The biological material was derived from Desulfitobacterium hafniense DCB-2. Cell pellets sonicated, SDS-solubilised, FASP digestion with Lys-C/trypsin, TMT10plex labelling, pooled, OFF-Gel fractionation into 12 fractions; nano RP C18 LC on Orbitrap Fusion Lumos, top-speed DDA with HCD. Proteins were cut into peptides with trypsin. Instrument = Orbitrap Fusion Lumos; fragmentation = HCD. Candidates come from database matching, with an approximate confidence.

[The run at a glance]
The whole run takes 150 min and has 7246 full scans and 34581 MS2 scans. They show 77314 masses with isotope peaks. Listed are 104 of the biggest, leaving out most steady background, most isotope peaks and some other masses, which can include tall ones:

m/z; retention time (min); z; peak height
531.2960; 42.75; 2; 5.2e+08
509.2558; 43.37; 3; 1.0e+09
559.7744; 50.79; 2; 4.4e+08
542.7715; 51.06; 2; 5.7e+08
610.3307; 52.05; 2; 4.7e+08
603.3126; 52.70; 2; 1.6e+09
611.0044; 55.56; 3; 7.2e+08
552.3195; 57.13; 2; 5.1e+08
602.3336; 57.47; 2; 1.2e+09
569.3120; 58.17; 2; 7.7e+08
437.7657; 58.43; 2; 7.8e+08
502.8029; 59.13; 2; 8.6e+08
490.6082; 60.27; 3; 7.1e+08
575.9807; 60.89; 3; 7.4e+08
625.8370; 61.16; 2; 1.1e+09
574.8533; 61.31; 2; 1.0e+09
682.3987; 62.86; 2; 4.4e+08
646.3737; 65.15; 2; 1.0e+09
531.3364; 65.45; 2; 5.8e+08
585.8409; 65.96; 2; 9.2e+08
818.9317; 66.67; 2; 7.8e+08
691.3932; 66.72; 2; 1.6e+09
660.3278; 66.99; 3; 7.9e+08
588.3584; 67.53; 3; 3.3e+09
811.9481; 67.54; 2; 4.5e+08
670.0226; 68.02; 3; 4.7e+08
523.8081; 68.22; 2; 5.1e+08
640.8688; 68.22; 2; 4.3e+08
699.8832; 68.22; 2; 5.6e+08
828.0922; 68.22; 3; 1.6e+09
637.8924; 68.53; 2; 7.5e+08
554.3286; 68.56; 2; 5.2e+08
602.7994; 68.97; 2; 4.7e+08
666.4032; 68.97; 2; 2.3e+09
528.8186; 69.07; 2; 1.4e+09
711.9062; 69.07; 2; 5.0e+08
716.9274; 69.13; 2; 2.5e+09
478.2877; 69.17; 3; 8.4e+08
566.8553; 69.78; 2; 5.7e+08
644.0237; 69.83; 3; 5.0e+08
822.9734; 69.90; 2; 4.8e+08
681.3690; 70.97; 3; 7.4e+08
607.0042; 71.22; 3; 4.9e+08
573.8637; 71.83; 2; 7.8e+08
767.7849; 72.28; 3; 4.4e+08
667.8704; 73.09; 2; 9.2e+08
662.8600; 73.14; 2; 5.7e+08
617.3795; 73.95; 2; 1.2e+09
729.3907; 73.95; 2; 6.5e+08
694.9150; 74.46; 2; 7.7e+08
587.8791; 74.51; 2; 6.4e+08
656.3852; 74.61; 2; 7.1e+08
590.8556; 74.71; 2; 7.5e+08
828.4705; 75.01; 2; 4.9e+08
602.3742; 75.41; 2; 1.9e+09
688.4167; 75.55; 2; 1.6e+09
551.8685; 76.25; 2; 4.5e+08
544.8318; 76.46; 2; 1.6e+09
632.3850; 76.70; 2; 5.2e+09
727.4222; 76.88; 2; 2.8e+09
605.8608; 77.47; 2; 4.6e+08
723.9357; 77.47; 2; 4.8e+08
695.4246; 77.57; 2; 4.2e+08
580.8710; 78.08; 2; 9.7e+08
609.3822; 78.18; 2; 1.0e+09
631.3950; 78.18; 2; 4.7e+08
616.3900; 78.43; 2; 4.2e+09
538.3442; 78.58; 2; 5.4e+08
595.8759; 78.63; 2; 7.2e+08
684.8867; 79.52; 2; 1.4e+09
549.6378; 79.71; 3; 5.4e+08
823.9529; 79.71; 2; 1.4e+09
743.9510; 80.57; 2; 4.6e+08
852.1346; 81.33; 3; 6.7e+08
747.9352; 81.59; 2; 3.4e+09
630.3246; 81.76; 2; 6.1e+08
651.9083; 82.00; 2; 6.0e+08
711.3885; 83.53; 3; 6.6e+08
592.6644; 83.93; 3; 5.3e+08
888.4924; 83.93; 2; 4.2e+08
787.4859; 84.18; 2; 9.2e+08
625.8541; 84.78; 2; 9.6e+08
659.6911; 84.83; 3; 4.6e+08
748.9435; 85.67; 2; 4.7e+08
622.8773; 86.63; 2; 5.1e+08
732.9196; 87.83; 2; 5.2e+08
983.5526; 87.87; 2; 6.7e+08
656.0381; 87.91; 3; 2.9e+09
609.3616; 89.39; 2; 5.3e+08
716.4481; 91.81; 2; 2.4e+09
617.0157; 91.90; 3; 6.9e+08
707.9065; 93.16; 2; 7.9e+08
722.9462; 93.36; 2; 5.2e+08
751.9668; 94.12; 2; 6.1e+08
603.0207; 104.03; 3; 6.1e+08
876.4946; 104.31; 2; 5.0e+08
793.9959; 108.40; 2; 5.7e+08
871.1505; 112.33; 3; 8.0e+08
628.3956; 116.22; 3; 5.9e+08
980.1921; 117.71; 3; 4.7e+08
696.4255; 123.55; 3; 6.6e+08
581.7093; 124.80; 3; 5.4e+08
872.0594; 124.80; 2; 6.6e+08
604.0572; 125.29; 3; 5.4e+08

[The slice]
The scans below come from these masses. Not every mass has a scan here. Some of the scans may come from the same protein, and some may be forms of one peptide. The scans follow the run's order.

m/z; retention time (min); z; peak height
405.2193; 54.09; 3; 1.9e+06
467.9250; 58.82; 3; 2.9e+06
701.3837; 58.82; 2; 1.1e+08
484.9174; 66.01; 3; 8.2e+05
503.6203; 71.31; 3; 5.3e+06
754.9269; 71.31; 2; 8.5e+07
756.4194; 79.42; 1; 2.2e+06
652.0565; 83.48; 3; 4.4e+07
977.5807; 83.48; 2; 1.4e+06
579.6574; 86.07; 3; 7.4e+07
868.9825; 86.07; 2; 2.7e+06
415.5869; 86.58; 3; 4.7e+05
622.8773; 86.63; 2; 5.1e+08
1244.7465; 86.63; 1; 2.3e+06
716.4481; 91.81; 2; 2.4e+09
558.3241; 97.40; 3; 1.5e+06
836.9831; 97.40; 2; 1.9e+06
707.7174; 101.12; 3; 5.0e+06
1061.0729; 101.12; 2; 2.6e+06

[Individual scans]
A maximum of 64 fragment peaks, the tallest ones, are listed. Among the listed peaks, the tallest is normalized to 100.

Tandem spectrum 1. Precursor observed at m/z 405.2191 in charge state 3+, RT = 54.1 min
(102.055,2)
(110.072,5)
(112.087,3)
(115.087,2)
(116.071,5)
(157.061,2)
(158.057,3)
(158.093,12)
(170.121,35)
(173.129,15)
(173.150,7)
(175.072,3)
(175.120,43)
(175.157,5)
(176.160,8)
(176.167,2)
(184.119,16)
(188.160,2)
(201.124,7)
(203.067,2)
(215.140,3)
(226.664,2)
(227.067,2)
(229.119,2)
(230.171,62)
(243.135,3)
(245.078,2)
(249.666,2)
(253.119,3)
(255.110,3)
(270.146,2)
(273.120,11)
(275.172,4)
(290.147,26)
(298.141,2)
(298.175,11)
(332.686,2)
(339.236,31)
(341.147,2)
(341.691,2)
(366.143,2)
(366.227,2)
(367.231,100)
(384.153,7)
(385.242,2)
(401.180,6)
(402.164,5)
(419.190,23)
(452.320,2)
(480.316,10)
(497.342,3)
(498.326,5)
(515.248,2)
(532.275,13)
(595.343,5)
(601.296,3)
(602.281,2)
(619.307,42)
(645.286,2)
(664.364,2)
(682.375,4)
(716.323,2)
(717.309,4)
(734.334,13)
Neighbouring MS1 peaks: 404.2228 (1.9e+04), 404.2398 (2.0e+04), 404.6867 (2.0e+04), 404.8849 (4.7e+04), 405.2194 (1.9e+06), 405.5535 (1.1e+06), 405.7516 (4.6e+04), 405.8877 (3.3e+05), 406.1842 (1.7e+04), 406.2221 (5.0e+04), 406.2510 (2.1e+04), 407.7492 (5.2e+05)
Rank 1: (+229.16)-HLN(+0.98)SLEDR (99%)
Protein: YicC family protein (Dhaf_3896, B8FSC4)
Peak identities:
- E immonium, 102.055
- H immonium, 110.072
- R-NH3 immonium, 112.087
- y1-NH3+, 158.093
- internal-SL-CO, 173.129
- internal-N(+0.98)S-CO, 175.072
- y1+, 175.120
- b1++, 184.119
- internal-SL, 201.124
- internal-N(+0.98)S, 203.067
- internal-LE-CO, 215.140
- internal-ED-H2O, 227.067
- internal-LN(+0.98), 229.119
- whole tag, 230.171
- internal-LE, 243.135
- internal-ED, 245.078
- y2-NH3+, 273.120
- y2+, 290.147
- b3++, 298.175
- b4-H2O++, 332.686
- a1+, 339.236
- b4++, 341.691
- b1+, 367.231
- y3-H2O+, 401.180
- y3-NH3+, 402.164
- y3+, 419.190
- a2+, 452.320
- b2+, 480.316
- y4-NH3+, 515.248
- y4+, 532.275
- b3+, 595.343
- y5-H2O+, 601.296
- y5-NH3+, 602.281
- y5+, 619.307
- b4-H2O+, 664.364
- b4+, 682.375
- y6-H2O+, 716.323
- y6-NH3+, 717.309
- y6+, 734.334

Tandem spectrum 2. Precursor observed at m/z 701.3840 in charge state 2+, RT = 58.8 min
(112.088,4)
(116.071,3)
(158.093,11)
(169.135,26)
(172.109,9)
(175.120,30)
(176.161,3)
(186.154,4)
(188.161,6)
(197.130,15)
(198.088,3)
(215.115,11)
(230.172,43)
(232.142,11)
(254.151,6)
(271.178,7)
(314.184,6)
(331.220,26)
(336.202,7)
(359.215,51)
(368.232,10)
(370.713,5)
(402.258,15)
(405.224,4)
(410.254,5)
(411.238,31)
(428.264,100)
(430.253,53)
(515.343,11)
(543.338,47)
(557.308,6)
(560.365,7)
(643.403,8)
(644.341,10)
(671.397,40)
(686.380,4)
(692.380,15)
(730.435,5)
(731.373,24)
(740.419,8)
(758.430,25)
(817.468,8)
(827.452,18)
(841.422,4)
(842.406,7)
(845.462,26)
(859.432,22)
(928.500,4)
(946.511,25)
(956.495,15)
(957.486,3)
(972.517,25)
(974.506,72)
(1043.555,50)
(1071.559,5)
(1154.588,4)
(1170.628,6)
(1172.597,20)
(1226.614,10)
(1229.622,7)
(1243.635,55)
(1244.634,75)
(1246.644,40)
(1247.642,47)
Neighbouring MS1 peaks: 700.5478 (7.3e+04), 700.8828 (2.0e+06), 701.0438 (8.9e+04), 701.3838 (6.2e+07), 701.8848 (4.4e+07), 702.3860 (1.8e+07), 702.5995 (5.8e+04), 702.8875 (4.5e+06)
Rank 1: (+229.16)-EALQSSEPVGR (99%)
Protein: YicC family protein (Dhaf_3896, B8FSC4)
Peak identities:
- R-NH3 immonium, 112.088
- y1-NH3+, 158.093
- internal-PV-CO, 169.135
- y1+, 175.120
- internal-PV, 197.130
- y2-NH3+, 215.115
- whole tag, 230.172
- y2+, 232.142
- internal-PVG, 254.151
- y3-NH3+, 314.184
- a1+, 331.220
- b1+, 359.215
- a2+, 402.258
- y4-H2O+, 410.254
- y4-NH3+, 411.238
- y4+, 428.264
- b2+, 430.253
- a3+, 515.343
- b3+, 543.338
- y5+, 557.308
- a4+, 643.403
- y6+, 644.341
- b4+, 671.397
- parent-H2O++, 692.380
- a5+, 730.435
- y7+, 731.373
- b5-H2O+, 740.419
- b5+, 758.430
- a6+, 817.468
- b6-H2O+, 827.452
- y8-H2O+, 841.422
- y8-NH3+, 842.406
- b6+, 845.462
- y8+, 859.432
- a7+, 946.511
- b7-H2O+, 956.495
- b7-NH3+, 957.486
- y9+, 972.517
- b7+, 974.506
- y10+, 1043.555
- b8+, 1071.559
- b9+, 1170.628

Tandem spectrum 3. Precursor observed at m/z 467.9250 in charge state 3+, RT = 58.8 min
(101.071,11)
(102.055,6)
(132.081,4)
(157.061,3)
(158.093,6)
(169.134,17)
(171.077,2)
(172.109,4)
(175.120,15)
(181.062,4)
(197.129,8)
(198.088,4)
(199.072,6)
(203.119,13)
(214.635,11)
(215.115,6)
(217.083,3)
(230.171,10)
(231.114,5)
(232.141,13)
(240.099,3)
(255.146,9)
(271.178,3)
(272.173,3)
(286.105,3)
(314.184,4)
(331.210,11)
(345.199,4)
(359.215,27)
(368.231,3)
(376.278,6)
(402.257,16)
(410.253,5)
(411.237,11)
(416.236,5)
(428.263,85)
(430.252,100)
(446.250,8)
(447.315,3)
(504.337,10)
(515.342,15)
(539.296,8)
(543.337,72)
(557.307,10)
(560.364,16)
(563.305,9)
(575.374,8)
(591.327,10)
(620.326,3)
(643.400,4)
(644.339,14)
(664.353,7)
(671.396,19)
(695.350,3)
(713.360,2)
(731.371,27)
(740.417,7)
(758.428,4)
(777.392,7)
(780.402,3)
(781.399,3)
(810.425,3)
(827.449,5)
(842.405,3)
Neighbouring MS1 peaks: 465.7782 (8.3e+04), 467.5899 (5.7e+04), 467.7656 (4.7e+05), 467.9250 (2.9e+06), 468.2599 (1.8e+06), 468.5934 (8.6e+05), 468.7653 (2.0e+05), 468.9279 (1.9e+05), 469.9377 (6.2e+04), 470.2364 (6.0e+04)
The same neutral mass as scan 2, at another charge and at about the same time. Recurring here: scan 2's b4+, b5+, y1+, y2+, y4+, y5+, y6+ and y7+.
Rank 1: (+229.16)-EALQSSEPVGR (99%)
Protein: YicC family protein (Dhaf_3896, B8FSC4)
Peak identities:
- Q immonium, 101.071
- E immonium, 102.055
- y1-NH3+, 158.093
- internal-PV-CO, 169.134
- y1+, 175.120
- internal-PV, 197.129
- internal-SE-H2O, 199.072
- y4++, 214.635
- y2-NH3+, 215.115
- internal-SE, 217.083
- whole tag, 230.171
- y2+, 232.141
- y3-NH3+, 314.184
- y3+, 331.210
- b1+, 359.215
- a2+, 402.257
- y4-H2O+, 410.253
- y4-NH3+, 411.237
- y4+, 428.263
- b2+, 430.252
- a3+, 515.342
- y5-H2O+, 539.296
- b3+, 543.337
- y5+, 557.307
- a4+, 643.400
- y6+, 644.339
- b4+, 671.396
- y7-H2O+, 713.360
- y7+, 731.371
- b5-H2O+, 740.417
- b5+, 758.428
- b6-H2O+, 827.449
- y8-NH3+, 842.405

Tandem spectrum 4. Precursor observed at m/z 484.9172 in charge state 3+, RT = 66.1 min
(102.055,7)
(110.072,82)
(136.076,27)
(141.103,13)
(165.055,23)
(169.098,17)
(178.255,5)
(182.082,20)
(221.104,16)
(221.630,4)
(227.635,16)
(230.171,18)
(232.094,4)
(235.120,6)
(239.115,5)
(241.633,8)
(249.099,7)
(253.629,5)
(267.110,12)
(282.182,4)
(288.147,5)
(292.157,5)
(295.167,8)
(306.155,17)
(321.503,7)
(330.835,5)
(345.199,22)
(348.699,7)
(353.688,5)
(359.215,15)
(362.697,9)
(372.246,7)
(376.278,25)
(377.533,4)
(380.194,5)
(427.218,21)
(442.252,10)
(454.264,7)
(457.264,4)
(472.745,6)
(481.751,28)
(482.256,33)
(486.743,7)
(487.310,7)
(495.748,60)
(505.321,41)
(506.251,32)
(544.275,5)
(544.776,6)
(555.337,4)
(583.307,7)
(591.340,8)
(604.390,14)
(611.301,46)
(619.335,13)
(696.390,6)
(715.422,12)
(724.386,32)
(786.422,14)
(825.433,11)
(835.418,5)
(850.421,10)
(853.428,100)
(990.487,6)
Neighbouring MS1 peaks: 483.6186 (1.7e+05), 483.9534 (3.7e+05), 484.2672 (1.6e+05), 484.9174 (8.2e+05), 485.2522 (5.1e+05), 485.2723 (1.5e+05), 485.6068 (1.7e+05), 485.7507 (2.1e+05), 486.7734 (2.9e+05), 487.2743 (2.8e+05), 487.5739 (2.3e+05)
Rank 1: (+229.16)-DHEIEHPALY (99%)
Protein: Ribosome hibernation promoting factor (hpf, B8FYZ1)
Peak identities:
- E immonium, 102.055
- H immonium, 110.072
- Y immonium, 136.076
- internal-PA-CO, 141.103
- internal-PA, 169.098
- y1+, 182.082
- whole tag, 230.171
- internal-HP, 235.120
- internal-HE-CO, 239.115
- b2++, 241.633
- internal-HE-H2O, 249.099
- internal-HE, 267.110
- internal-PAL, 282.182
- y2+, 295.167
- b3++, 306.155
- b1+, 345.199
- b4-H2O++, 353.688
- b4++, 362.697
- internal-HEI, 380.194
- b5++, 427.218
- a2+, 454.264
- b2+, 482.256
- b6-H2O++, 486.743
- b6++, 495.748
- b7++, 544.275
- b7++ isotope, 544.776
- a3+, 583.307
- b3+, 611.301
- a4+, 696.390
- b4+, 724.386
- a5+, 825.433
- b5-H2O+, 835.418
- b5+, 853.428
- b6+, 990.487

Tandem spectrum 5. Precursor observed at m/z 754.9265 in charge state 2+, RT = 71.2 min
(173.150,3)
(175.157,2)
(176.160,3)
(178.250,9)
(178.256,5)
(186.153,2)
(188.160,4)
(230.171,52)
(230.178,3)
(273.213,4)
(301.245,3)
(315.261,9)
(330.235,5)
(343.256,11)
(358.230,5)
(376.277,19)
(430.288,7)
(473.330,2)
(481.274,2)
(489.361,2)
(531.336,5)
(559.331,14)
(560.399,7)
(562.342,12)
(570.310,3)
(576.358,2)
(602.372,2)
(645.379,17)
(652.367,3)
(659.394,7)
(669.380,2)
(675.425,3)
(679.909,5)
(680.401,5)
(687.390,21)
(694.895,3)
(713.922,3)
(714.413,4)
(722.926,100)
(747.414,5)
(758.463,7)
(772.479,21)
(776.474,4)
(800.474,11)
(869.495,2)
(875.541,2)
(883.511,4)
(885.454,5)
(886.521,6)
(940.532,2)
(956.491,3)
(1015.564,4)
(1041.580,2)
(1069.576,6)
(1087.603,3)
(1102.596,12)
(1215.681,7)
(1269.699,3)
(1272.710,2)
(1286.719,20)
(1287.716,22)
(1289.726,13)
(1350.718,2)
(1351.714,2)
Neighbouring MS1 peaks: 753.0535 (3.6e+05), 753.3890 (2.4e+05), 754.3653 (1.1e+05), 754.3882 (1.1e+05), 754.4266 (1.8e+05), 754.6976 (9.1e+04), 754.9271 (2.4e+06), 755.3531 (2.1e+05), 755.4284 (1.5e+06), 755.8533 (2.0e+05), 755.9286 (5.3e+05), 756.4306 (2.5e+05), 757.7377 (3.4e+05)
Rank 1: (+229.16)-QM(+15.99)EVTDALK(+229.16) (90%)
Protein: Ribosome hibernation promoting factor (hpf, B8FYZ1)
Peak identities:
- whole tag, 230.171
- a1+, 330.235
- b1+, 358.230
- y1+, 376.277
- y2+, 489.361
- y3+, 560.399
- b3-CH4SO+, 570.310
- b4-CH4SO+, 669.380
- y4+, 675.425
- parent-CH4SO++, 722.926
- y5-H2O+, 758.463
- y5+, 776.474
- y6+, 875.541
- b6-CH4SO+, 885.454
- b7-CH4SO+, 956.491
- b8-CH4SO+, 1069.576

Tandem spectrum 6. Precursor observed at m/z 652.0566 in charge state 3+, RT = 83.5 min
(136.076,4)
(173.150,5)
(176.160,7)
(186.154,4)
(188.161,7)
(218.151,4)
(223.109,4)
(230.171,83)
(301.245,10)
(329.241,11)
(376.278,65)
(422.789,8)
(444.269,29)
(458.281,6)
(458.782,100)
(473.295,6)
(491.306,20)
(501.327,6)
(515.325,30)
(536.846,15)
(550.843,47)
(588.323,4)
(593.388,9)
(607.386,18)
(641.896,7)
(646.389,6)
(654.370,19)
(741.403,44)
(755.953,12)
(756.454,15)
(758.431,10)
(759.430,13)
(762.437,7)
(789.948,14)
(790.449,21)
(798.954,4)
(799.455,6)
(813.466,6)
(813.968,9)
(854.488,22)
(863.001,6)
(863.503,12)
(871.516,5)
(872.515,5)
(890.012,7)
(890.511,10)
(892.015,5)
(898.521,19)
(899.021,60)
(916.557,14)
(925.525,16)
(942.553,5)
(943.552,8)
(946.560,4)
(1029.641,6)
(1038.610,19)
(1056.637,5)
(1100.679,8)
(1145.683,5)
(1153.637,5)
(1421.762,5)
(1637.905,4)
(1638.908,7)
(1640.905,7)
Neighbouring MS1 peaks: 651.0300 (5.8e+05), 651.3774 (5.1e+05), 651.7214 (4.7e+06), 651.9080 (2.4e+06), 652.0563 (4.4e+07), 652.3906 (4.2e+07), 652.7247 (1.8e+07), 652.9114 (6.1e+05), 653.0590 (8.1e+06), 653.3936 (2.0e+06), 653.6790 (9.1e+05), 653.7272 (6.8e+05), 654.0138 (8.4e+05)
Rank 1: (+229.16)-VDK(+229.16)DLALSYDK(+229.16) (99%)
Protein: YicC family protein (Dhaf_3896, B8FSC4)
Peak identities:
- Y immonium, 136.076
- whole tag, 230.171
- a1+, 301.245
- b1+, 329.241
- y1+, 376.278
- b2+, 444.269
- b4++, 458.782
- y2-H2O+, 473.295
- y2+, 491.306
- b5++, 515.325
- b6++, 550.843
- internal-DK(+229.16)D, 588.323
- b7++, 607.386
- b8-H2O++, 641.896
- y3+, 654.370
- y4+, 741.403
- y9++, 755.953
- y9++ isotope, 756.454
- b10++, 789.948
- b10++ isotope, 790.449
- y10++, 813.466
- y10++ isotope, 813.968
- y5+, 854.488
- b4+, 916.557
- y6+, 925.525
- b5+, 1029.641
- y7+, 1038.610
- b6+, 1100.679
- y8+, 1153.637

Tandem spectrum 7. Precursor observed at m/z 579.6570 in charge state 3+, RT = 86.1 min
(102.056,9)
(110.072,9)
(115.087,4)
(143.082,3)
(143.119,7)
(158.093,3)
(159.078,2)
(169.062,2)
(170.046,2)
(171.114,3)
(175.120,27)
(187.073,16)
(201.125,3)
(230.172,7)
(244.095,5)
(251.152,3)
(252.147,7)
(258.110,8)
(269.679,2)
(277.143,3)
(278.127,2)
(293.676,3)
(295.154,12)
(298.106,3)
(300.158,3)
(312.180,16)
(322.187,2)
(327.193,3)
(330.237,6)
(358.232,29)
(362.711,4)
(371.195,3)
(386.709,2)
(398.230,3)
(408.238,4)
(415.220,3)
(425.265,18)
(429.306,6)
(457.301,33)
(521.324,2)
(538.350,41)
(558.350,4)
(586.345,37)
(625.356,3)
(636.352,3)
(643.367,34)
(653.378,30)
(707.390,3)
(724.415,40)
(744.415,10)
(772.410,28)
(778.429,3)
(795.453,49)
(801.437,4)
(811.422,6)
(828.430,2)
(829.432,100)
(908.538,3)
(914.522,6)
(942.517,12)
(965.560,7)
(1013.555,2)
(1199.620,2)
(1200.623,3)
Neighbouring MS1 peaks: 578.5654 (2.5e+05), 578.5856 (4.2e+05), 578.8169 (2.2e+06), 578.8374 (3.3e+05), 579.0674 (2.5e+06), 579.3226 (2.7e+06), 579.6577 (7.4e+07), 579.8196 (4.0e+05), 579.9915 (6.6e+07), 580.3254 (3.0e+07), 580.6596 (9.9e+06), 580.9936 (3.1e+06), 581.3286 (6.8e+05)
Rank 1: (+229.16)-QVEGEGLAADLLHR (99%)
Protein: YicC family protein (Dhaf_3896, B8FSC4)
Peak identities:
- E immonium, 102.056
- H immonium, 110.072
- internal-AA-CO, 115.087
- internal-AA, 143.082
- internal-GL-CO, 143.119
- y1-NH3+, 158.093
- internal-EG-CO, 159.078
- internal-EG-H2O, 169.062
- internal-GL, 171.114
- y1+, 175.120
- internal-EG, 187.073
- whole tag, 230.172
- internal-GEG, 244.095
- internal-LH, 251.152
- internal-AAD, 258.110
- y4++, 269.679
- y2-NH3+, 295.154
- internal-EGL, 300.158
- y2+, 312.180
- y5++, 327.193
- a1+, 330.237
- b1+, 358.232
- y6++, 362.711
- internal-EGLA, 371.195
- y7++, 398.230
- y3-NH3+, 408.238
- y3+, 425.265
- a2+, 429.306
- b2+, 457.301
- y4-NH3+, 521.324
- y4+, 538.350
- a3+, 558.350
- b3+, 586.345
- b4-H2O+, 625.356
- y5-NH3+, 636.352
- b4+, 643.367
- y5+, 653.378
- y6-NH3+, 707.390
- y6+, 724.415
- a5+, 744.415
- b5+, 772.410
- y7-NH3+, 778.429
- y7+, 795.453
- a6+, 801.437
- b6-H2O+, 811.422
- b6+, 829.432
- y8+, 908.538
- a7+, 914.522
- b7+, 942.517
- y9+, 965.560
- b8+, 1013.555
- b10+, 1199.620
- b10+ isotope, 1200.623

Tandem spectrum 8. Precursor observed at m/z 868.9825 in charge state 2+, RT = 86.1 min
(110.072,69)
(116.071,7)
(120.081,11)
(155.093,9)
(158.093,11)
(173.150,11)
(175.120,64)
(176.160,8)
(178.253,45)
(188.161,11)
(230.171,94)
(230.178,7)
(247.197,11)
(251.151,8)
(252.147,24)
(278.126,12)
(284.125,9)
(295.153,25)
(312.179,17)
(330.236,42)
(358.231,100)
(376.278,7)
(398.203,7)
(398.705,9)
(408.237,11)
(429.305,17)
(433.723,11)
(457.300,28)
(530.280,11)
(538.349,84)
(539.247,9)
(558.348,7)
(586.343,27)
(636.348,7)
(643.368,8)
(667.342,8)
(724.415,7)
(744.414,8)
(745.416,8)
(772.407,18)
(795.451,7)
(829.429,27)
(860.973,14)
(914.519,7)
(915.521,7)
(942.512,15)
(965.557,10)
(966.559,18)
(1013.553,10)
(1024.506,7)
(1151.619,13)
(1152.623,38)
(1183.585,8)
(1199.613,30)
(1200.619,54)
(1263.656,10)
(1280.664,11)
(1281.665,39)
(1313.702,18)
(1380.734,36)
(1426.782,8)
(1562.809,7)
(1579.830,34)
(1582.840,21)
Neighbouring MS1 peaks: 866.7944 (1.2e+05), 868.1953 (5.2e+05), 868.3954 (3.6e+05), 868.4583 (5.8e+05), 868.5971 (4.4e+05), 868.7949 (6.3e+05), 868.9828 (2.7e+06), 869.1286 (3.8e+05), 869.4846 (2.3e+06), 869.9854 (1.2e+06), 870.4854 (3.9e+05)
The same neutral mass as scan 7, in a different charge state and at about the same time. The peaks in common include that scan's b8+, b10+, y1+, y2+, y4+, y6+, y7+ and y9+.
Rank 1: (+229.16)-QVEGEGLAADLLHR (99%)
Protein: YicC family protein (Dhaf_3896, B8FSC4)
Peak identities:
- H immonium, 110.072
- y1-NH3+, 158.093
- y1+, 175.120
- whole tag, 230.171
- internal-LH, 251.151
- y2-NH3+, 295.153
- y2+, 312.179
- a1+, 330.236
- b1+, 358.231
- y3-NH3+, 408.237
- a2+, 429.305
- b2+, 457.300
- y4+, 538.349
- a3+, 558.348
- b3+, 586.343
- y5-NH3+, 636.348
- b4+, 643.368
- y6+, 724.415
- a5+, 744.414
- b5+, 772.407
- y7+, 795.451
- b6+, 829.429
- a7+, 914.519
- a7+ isotope, 915.521
- b7+, 942.512
- y9+, 965.557
- b8+, 1013.553
- y11+, 1151.619
- b10+, 1199.613
- y12+, 1280.664

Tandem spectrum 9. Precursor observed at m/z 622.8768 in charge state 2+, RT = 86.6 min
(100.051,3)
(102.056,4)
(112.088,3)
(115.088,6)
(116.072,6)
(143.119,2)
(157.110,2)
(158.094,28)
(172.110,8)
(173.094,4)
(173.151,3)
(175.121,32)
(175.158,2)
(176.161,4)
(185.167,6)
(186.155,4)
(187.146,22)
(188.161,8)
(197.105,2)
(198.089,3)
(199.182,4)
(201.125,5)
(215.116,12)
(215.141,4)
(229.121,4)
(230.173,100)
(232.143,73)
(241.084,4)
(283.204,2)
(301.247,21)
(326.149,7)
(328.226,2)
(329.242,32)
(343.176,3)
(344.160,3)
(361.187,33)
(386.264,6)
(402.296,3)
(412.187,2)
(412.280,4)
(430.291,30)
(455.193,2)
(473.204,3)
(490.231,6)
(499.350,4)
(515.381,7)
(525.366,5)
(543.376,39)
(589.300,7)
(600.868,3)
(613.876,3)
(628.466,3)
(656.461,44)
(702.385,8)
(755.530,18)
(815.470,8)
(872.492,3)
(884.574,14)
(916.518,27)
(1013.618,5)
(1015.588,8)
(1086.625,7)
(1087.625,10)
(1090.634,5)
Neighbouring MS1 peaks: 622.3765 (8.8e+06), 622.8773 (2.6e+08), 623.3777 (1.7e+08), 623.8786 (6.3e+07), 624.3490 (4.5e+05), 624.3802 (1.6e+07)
Rank 1: (+229.16)-VTLLVEEGR (99%)
Protein: Ribosome hibernation promoting factor (hpf, B8FYZ1)
Peak identities:
- E immonium, 102.056
- R-NH3 immonium, 112.088
- y1-H2O+, 157.110
- y1-NH3+, 158.094
- y1+, 175.121
- internal-TL-CO, 187.146
- internal-VE-CO, 201.125
- y2-NH3+, 215.116
- internal-TL, 215.141
- internal-VE, 229.121
- whole tag, 230.173
- y2+, 232.143
- a1+, 301.247
- internal-TLL, 328.226
- b1+, 329.242
- y3-H2O+, 343.176
- y3-NH3+, 344.160
- y3+, 361.187
- a2+, 402.296
- b2-H2O+, 412.280
- b2+, 430.291
- y4-NH3+, 473.204
- y4+, 490.231
- a3+, 515.381
- b3-H2O+, 525.366
- b3+, 543.376
- y5+, 589.300
- parent-H2O++, 613.876
- a4+, 628.466
- b4+, 656.461
- y6+, 702.385
- b5+, 755.530
- y7+, 815.470
- b6+, 884.574
- y8+, 916.518
- b7+, 1013.618

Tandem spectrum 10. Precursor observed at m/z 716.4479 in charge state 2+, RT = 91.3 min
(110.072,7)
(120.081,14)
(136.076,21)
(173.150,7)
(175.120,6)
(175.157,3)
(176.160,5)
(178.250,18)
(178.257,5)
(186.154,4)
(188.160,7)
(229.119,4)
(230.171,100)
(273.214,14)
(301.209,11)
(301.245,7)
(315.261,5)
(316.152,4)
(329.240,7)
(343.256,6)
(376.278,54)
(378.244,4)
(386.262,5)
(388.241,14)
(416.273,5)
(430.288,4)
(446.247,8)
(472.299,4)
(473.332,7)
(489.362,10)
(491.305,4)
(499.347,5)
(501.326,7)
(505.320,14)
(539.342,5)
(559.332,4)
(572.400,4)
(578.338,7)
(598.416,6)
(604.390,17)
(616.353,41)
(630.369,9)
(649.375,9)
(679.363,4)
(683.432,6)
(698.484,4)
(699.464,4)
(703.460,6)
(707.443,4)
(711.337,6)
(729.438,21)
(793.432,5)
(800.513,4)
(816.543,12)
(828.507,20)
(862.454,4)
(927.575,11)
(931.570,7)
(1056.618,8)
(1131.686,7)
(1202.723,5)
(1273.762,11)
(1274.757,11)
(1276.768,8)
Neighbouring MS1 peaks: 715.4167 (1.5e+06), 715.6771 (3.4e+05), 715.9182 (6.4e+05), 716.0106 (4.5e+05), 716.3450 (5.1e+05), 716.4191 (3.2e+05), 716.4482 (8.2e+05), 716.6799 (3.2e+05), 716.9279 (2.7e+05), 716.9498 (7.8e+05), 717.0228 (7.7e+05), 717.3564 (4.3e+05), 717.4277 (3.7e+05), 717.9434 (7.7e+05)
Rank 1: (+229.16)-ASIDLVVEK(+229.16) (99%)
Protein: Ribosome hibernation promoting factor (hpf, B8FYZ1)
Peak identities:
- internal-ID, 229.119
- whole tag, 230.171
- a1+, 273.214
- b1+, 301.209
- internal-SID, 316.152
- y1+, 376.278
- b2+, 388.241
- a3+, 473.332
- b3+, 501.326
- y2+, 505.320
- y3+, 604.390
- b4+, 616.353
- y4+, 703.460
- parent-H2O++, 707.443
- b5+, 729.438
- a6+, 800.513
- y5+, 816.543
- b6+, 828.507
- b7+, 927.575
- y6+, 931.570
- b8+, 1056.618
- y8+, 1131.686

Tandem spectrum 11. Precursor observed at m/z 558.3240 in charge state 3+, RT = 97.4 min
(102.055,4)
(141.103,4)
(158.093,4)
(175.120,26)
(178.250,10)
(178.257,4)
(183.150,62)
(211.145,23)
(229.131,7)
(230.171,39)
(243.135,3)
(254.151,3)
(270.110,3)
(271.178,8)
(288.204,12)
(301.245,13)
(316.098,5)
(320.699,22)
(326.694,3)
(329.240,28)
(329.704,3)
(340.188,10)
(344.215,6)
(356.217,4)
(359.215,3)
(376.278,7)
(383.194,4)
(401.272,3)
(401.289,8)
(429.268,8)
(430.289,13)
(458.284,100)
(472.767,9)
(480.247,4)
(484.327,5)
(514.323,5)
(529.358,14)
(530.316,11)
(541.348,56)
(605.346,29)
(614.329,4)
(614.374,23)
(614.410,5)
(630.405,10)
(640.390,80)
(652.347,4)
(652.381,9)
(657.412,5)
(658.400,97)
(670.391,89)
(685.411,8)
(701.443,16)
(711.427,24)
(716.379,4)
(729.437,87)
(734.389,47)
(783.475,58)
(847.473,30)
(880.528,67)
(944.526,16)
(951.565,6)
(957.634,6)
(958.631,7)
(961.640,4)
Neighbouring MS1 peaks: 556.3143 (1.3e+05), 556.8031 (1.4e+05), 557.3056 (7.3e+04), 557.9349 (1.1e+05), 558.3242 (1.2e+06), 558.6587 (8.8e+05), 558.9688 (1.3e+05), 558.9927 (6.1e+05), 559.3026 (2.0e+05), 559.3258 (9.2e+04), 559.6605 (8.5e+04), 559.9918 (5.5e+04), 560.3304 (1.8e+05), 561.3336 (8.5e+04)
Rank 1: (+229.16)-VEVTAPLQ(+0.98)GM(+15.99)ILR (99%)
Protein: Ribosome hibernation promoting factor (hpf, B8FYZ1)
Peak identities:
- E immonium, 102.055
- y1-NH3+, 158.093
- y1+, 175.120
- internal-PL-CO, 183.150
- internal-PL, 211.145
- whole tag, 230.171
- internal-LQ(+0.98), 243.135
- y2-NH3+, 271.178
- y2+, 288.204
- a1+, 301.245
- b1+, 329.240
- internal-PLQ(+0.98), 340.188
- y3+, 401.289
- a2+, 430.289
- b2+, 458.284
- y8++, 472.767
- y4-CH4SO+, 484.327
- a3+, 529.358
- y4-H2O+, 530.316
- y5-CH4SO+, 541.348
- y5+, 605.346
- a4+, 630.405
- b4-H2O+, 640.390
- b4+, 658.400
- y6-CH4SO+, 670.391
- a5+, 701.443
- b5-H2O+, 711.427
- b5+, 729.437
- y6+, 734.389
- y7-CH4SO+, 783.475
- y7+, 847.473
- y8-CH4SO+, 880.528
- y8+, 944.526
- y9-CH4SO+, 951.565

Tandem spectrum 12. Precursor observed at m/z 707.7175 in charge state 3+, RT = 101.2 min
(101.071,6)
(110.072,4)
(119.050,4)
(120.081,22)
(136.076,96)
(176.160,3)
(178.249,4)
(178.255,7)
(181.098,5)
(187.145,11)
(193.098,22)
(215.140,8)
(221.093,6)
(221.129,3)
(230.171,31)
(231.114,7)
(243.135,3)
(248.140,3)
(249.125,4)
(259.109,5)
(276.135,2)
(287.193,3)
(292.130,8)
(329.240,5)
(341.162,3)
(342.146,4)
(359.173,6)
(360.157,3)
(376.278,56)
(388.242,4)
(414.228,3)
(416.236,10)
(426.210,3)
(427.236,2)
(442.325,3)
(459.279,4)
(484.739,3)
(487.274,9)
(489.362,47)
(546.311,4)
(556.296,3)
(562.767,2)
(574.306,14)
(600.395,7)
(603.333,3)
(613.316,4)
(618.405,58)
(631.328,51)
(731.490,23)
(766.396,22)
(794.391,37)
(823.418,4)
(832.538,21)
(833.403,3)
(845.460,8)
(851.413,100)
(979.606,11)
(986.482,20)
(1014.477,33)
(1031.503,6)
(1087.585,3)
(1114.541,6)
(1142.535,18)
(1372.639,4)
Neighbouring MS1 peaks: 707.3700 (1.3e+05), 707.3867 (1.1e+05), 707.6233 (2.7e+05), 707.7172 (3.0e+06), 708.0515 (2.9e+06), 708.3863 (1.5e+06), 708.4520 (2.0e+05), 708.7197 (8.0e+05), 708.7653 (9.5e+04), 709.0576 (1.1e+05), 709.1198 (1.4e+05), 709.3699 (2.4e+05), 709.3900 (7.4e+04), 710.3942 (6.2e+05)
Rank 1: (+229.16)-GEASGYGYQFTIELK(+229.16) (99%)
Protein: YicC family protein (Dhaf_3896, B8FSC4)
Peak identities:
- Q immonium, 101.071
- F immonium, 120.081
- Y immonium, 136.076
- internal-TI-CO, 187.145
- internal-GY-CO, 193.098
- internal-TI, 215.140
- internal-GY, 221.093
- internal-FT-CO, 221.129
- whole tag, 230.171
- internal-FT-H2O, 231.114
- internal-IE, 243.135
- internal-QF-CO, 248.140
- internal-FT, 249.125
- internal-QF, 276.135
- b1+, 287.193
- internal-YQ, 292.130
- y1+, 376.278
- a2+, 388.242
- b2+, 416.236
- a3+, 459.279
- b3+, 487.274
- y2+, 489.362
- a4+, 546.311
- b4-H2O+, 556.296
- b4+, 574.306
- y3-H2O+, 600.395
- a5+, 603.333
- b5-H2O+, 613.316
- y3+, 618.405
- b5+, 631.328
- y4+, 731.490
- a6+, 766.396
- b6+, 794.391
- a7+, 823.418
- y5+, 832.538
- b7-H2O+, 833.403
- b7+, 851.413
- y6+, 979.606
- a8+, 986.482
- b8+, 1014.477
- a9+, 1114.541
- b9+, 1142.535
- b11-H2O+, 1372.639

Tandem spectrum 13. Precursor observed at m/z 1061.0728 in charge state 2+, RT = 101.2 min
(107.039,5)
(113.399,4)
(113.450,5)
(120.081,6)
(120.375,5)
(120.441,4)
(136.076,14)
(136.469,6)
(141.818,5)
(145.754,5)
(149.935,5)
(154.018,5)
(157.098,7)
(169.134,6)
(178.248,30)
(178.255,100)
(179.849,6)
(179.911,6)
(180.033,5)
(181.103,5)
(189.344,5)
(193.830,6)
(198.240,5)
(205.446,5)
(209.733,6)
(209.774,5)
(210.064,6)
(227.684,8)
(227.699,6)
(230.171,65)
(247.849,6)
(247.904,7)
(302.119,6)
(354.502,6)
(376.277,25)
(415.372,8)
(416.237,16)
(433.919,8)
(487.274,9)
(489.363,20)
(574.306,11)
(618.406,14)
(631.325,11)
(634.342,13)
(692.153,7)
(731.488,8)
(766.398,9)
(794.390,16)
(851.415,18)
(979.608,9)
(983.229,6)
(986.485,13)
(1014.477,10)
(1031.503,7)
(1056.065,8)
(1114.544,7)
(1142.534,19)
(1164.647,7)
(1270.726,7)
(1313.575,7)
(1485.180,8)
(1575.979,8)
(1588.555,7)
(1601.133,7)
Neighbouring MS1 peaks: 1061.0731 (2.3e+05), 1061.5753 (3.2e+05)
The same neutral mass as scan 12, in a different charge state and at about the same time. Recurring here: scan 12's b7+, b8+, b9+, y1+, y2+, y3+, y4+ and y6+.
Rank 1: (+229.16)-GEASGYGYQFTIELK(+229.16) (99%)
Protein: YicC family protein (Dhaf_3896, B8FSC4)
Peak identities:
- F immonium, 120.081
- Y immonium, 136.076
- whole tag, 230.171
- y1+, 376.277
- b2+, 416.237
- b3+, 487.274
- y2+, 489.363
- b4+, 574.306
- y3+, 618.406
- b5+, 631.325
- y4+, 731.488
- a6+, 766.398
- b6+, 794.390
- b7+, 851.415
- y6+, 979.608
- a8+, 986.485
- b8+, 1014.477
- a9+, 1114.544
- b9+, 1142.534
- y8+, 1270.726

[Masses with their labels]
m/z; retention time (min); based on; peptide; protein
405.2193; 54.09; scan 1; (+229.16)-HLN(+0.98)SLEDR; YicC family protein (B8FSC4)
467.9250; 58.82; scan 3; (+229.16)-EALQSSEPVGR; YicC family protein (B8FSC4)
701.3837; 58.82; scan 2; (+229.16)-EALQSSEPVGR; YicC family protein (B8FSC4)
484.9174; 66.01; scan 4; (+229.16)-DHEIEHPALY; hpf
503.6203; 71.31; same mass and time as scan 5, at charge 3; (+229.16)-QM(+15.99)EVTDALK(+229.16); hpf
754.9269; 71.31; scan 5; (+229.16)-QM(+15.99)EVTDALK(+229.16); hpf
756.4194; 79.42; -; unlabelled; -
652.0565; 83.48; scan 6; (+229.16)-VDK(+229.16)DLALSYDK(+229.16); YicC family protein (B8FSC4)
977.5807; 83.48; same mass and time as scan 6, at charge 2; (+229.16)-VDK(+229.16)DLALSYDK(+229.16); YicC family protein (B8FSC4)
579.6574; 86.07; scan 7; (+229.16)-QVEGEGLAADLLHR; YicC family protein (B8FSC4)
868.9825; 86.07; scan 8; (+229.16)-QVEGEGLAADLLHR; YicC family protein (B8FSC4)
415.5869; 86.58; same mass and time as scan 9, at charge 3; (+229.16)-VTLLVEEGR; hpf
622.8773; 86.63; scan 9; (+229.16)-VTLLVEEGR; hpf
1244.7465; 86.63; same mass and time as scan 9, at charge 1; (+229.16)-VTLLVEEGR; hpf
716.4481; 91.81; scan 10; (+229.16)-ASIDLVVEK(+229.16); hpf
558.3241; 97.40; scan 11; (+229.16)-VEVTAPLQ(+0.98)GM(+15.99)ILR; hpf
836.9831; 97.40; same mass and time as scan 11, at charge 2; (+229.16)-VEVTAPLQ(+0.98)GM(+15.99)ILR; hpf
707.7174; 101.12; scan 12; (+229.16)-GEASGYGYQFTIELK(+229.16); YicC family protein (B8FSC4)
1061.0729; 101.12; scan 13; (+229.16)-GEASGYGYQFTIELK(+229.16); YicC family protein (B8FSC4)

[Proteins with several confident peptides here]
- Scans 1, 2, 3, 6, 7, 8, 12 and 13: 5 peptides of YicC family protein (Dhaf_3896, B8FSC4). These scans cover residues 7-21, 37-44, 76-86, 145-158 and 232-242 of its 289 residues.
- Scans 4, 5, 9, 10 and 11: 5 peptides of Ribosome hibernation promoting factor (hpf, B8FYZ1). These scans cover residues 9-17, 39-47, 50-62, 72-80 and 103-112 of its 175 residues.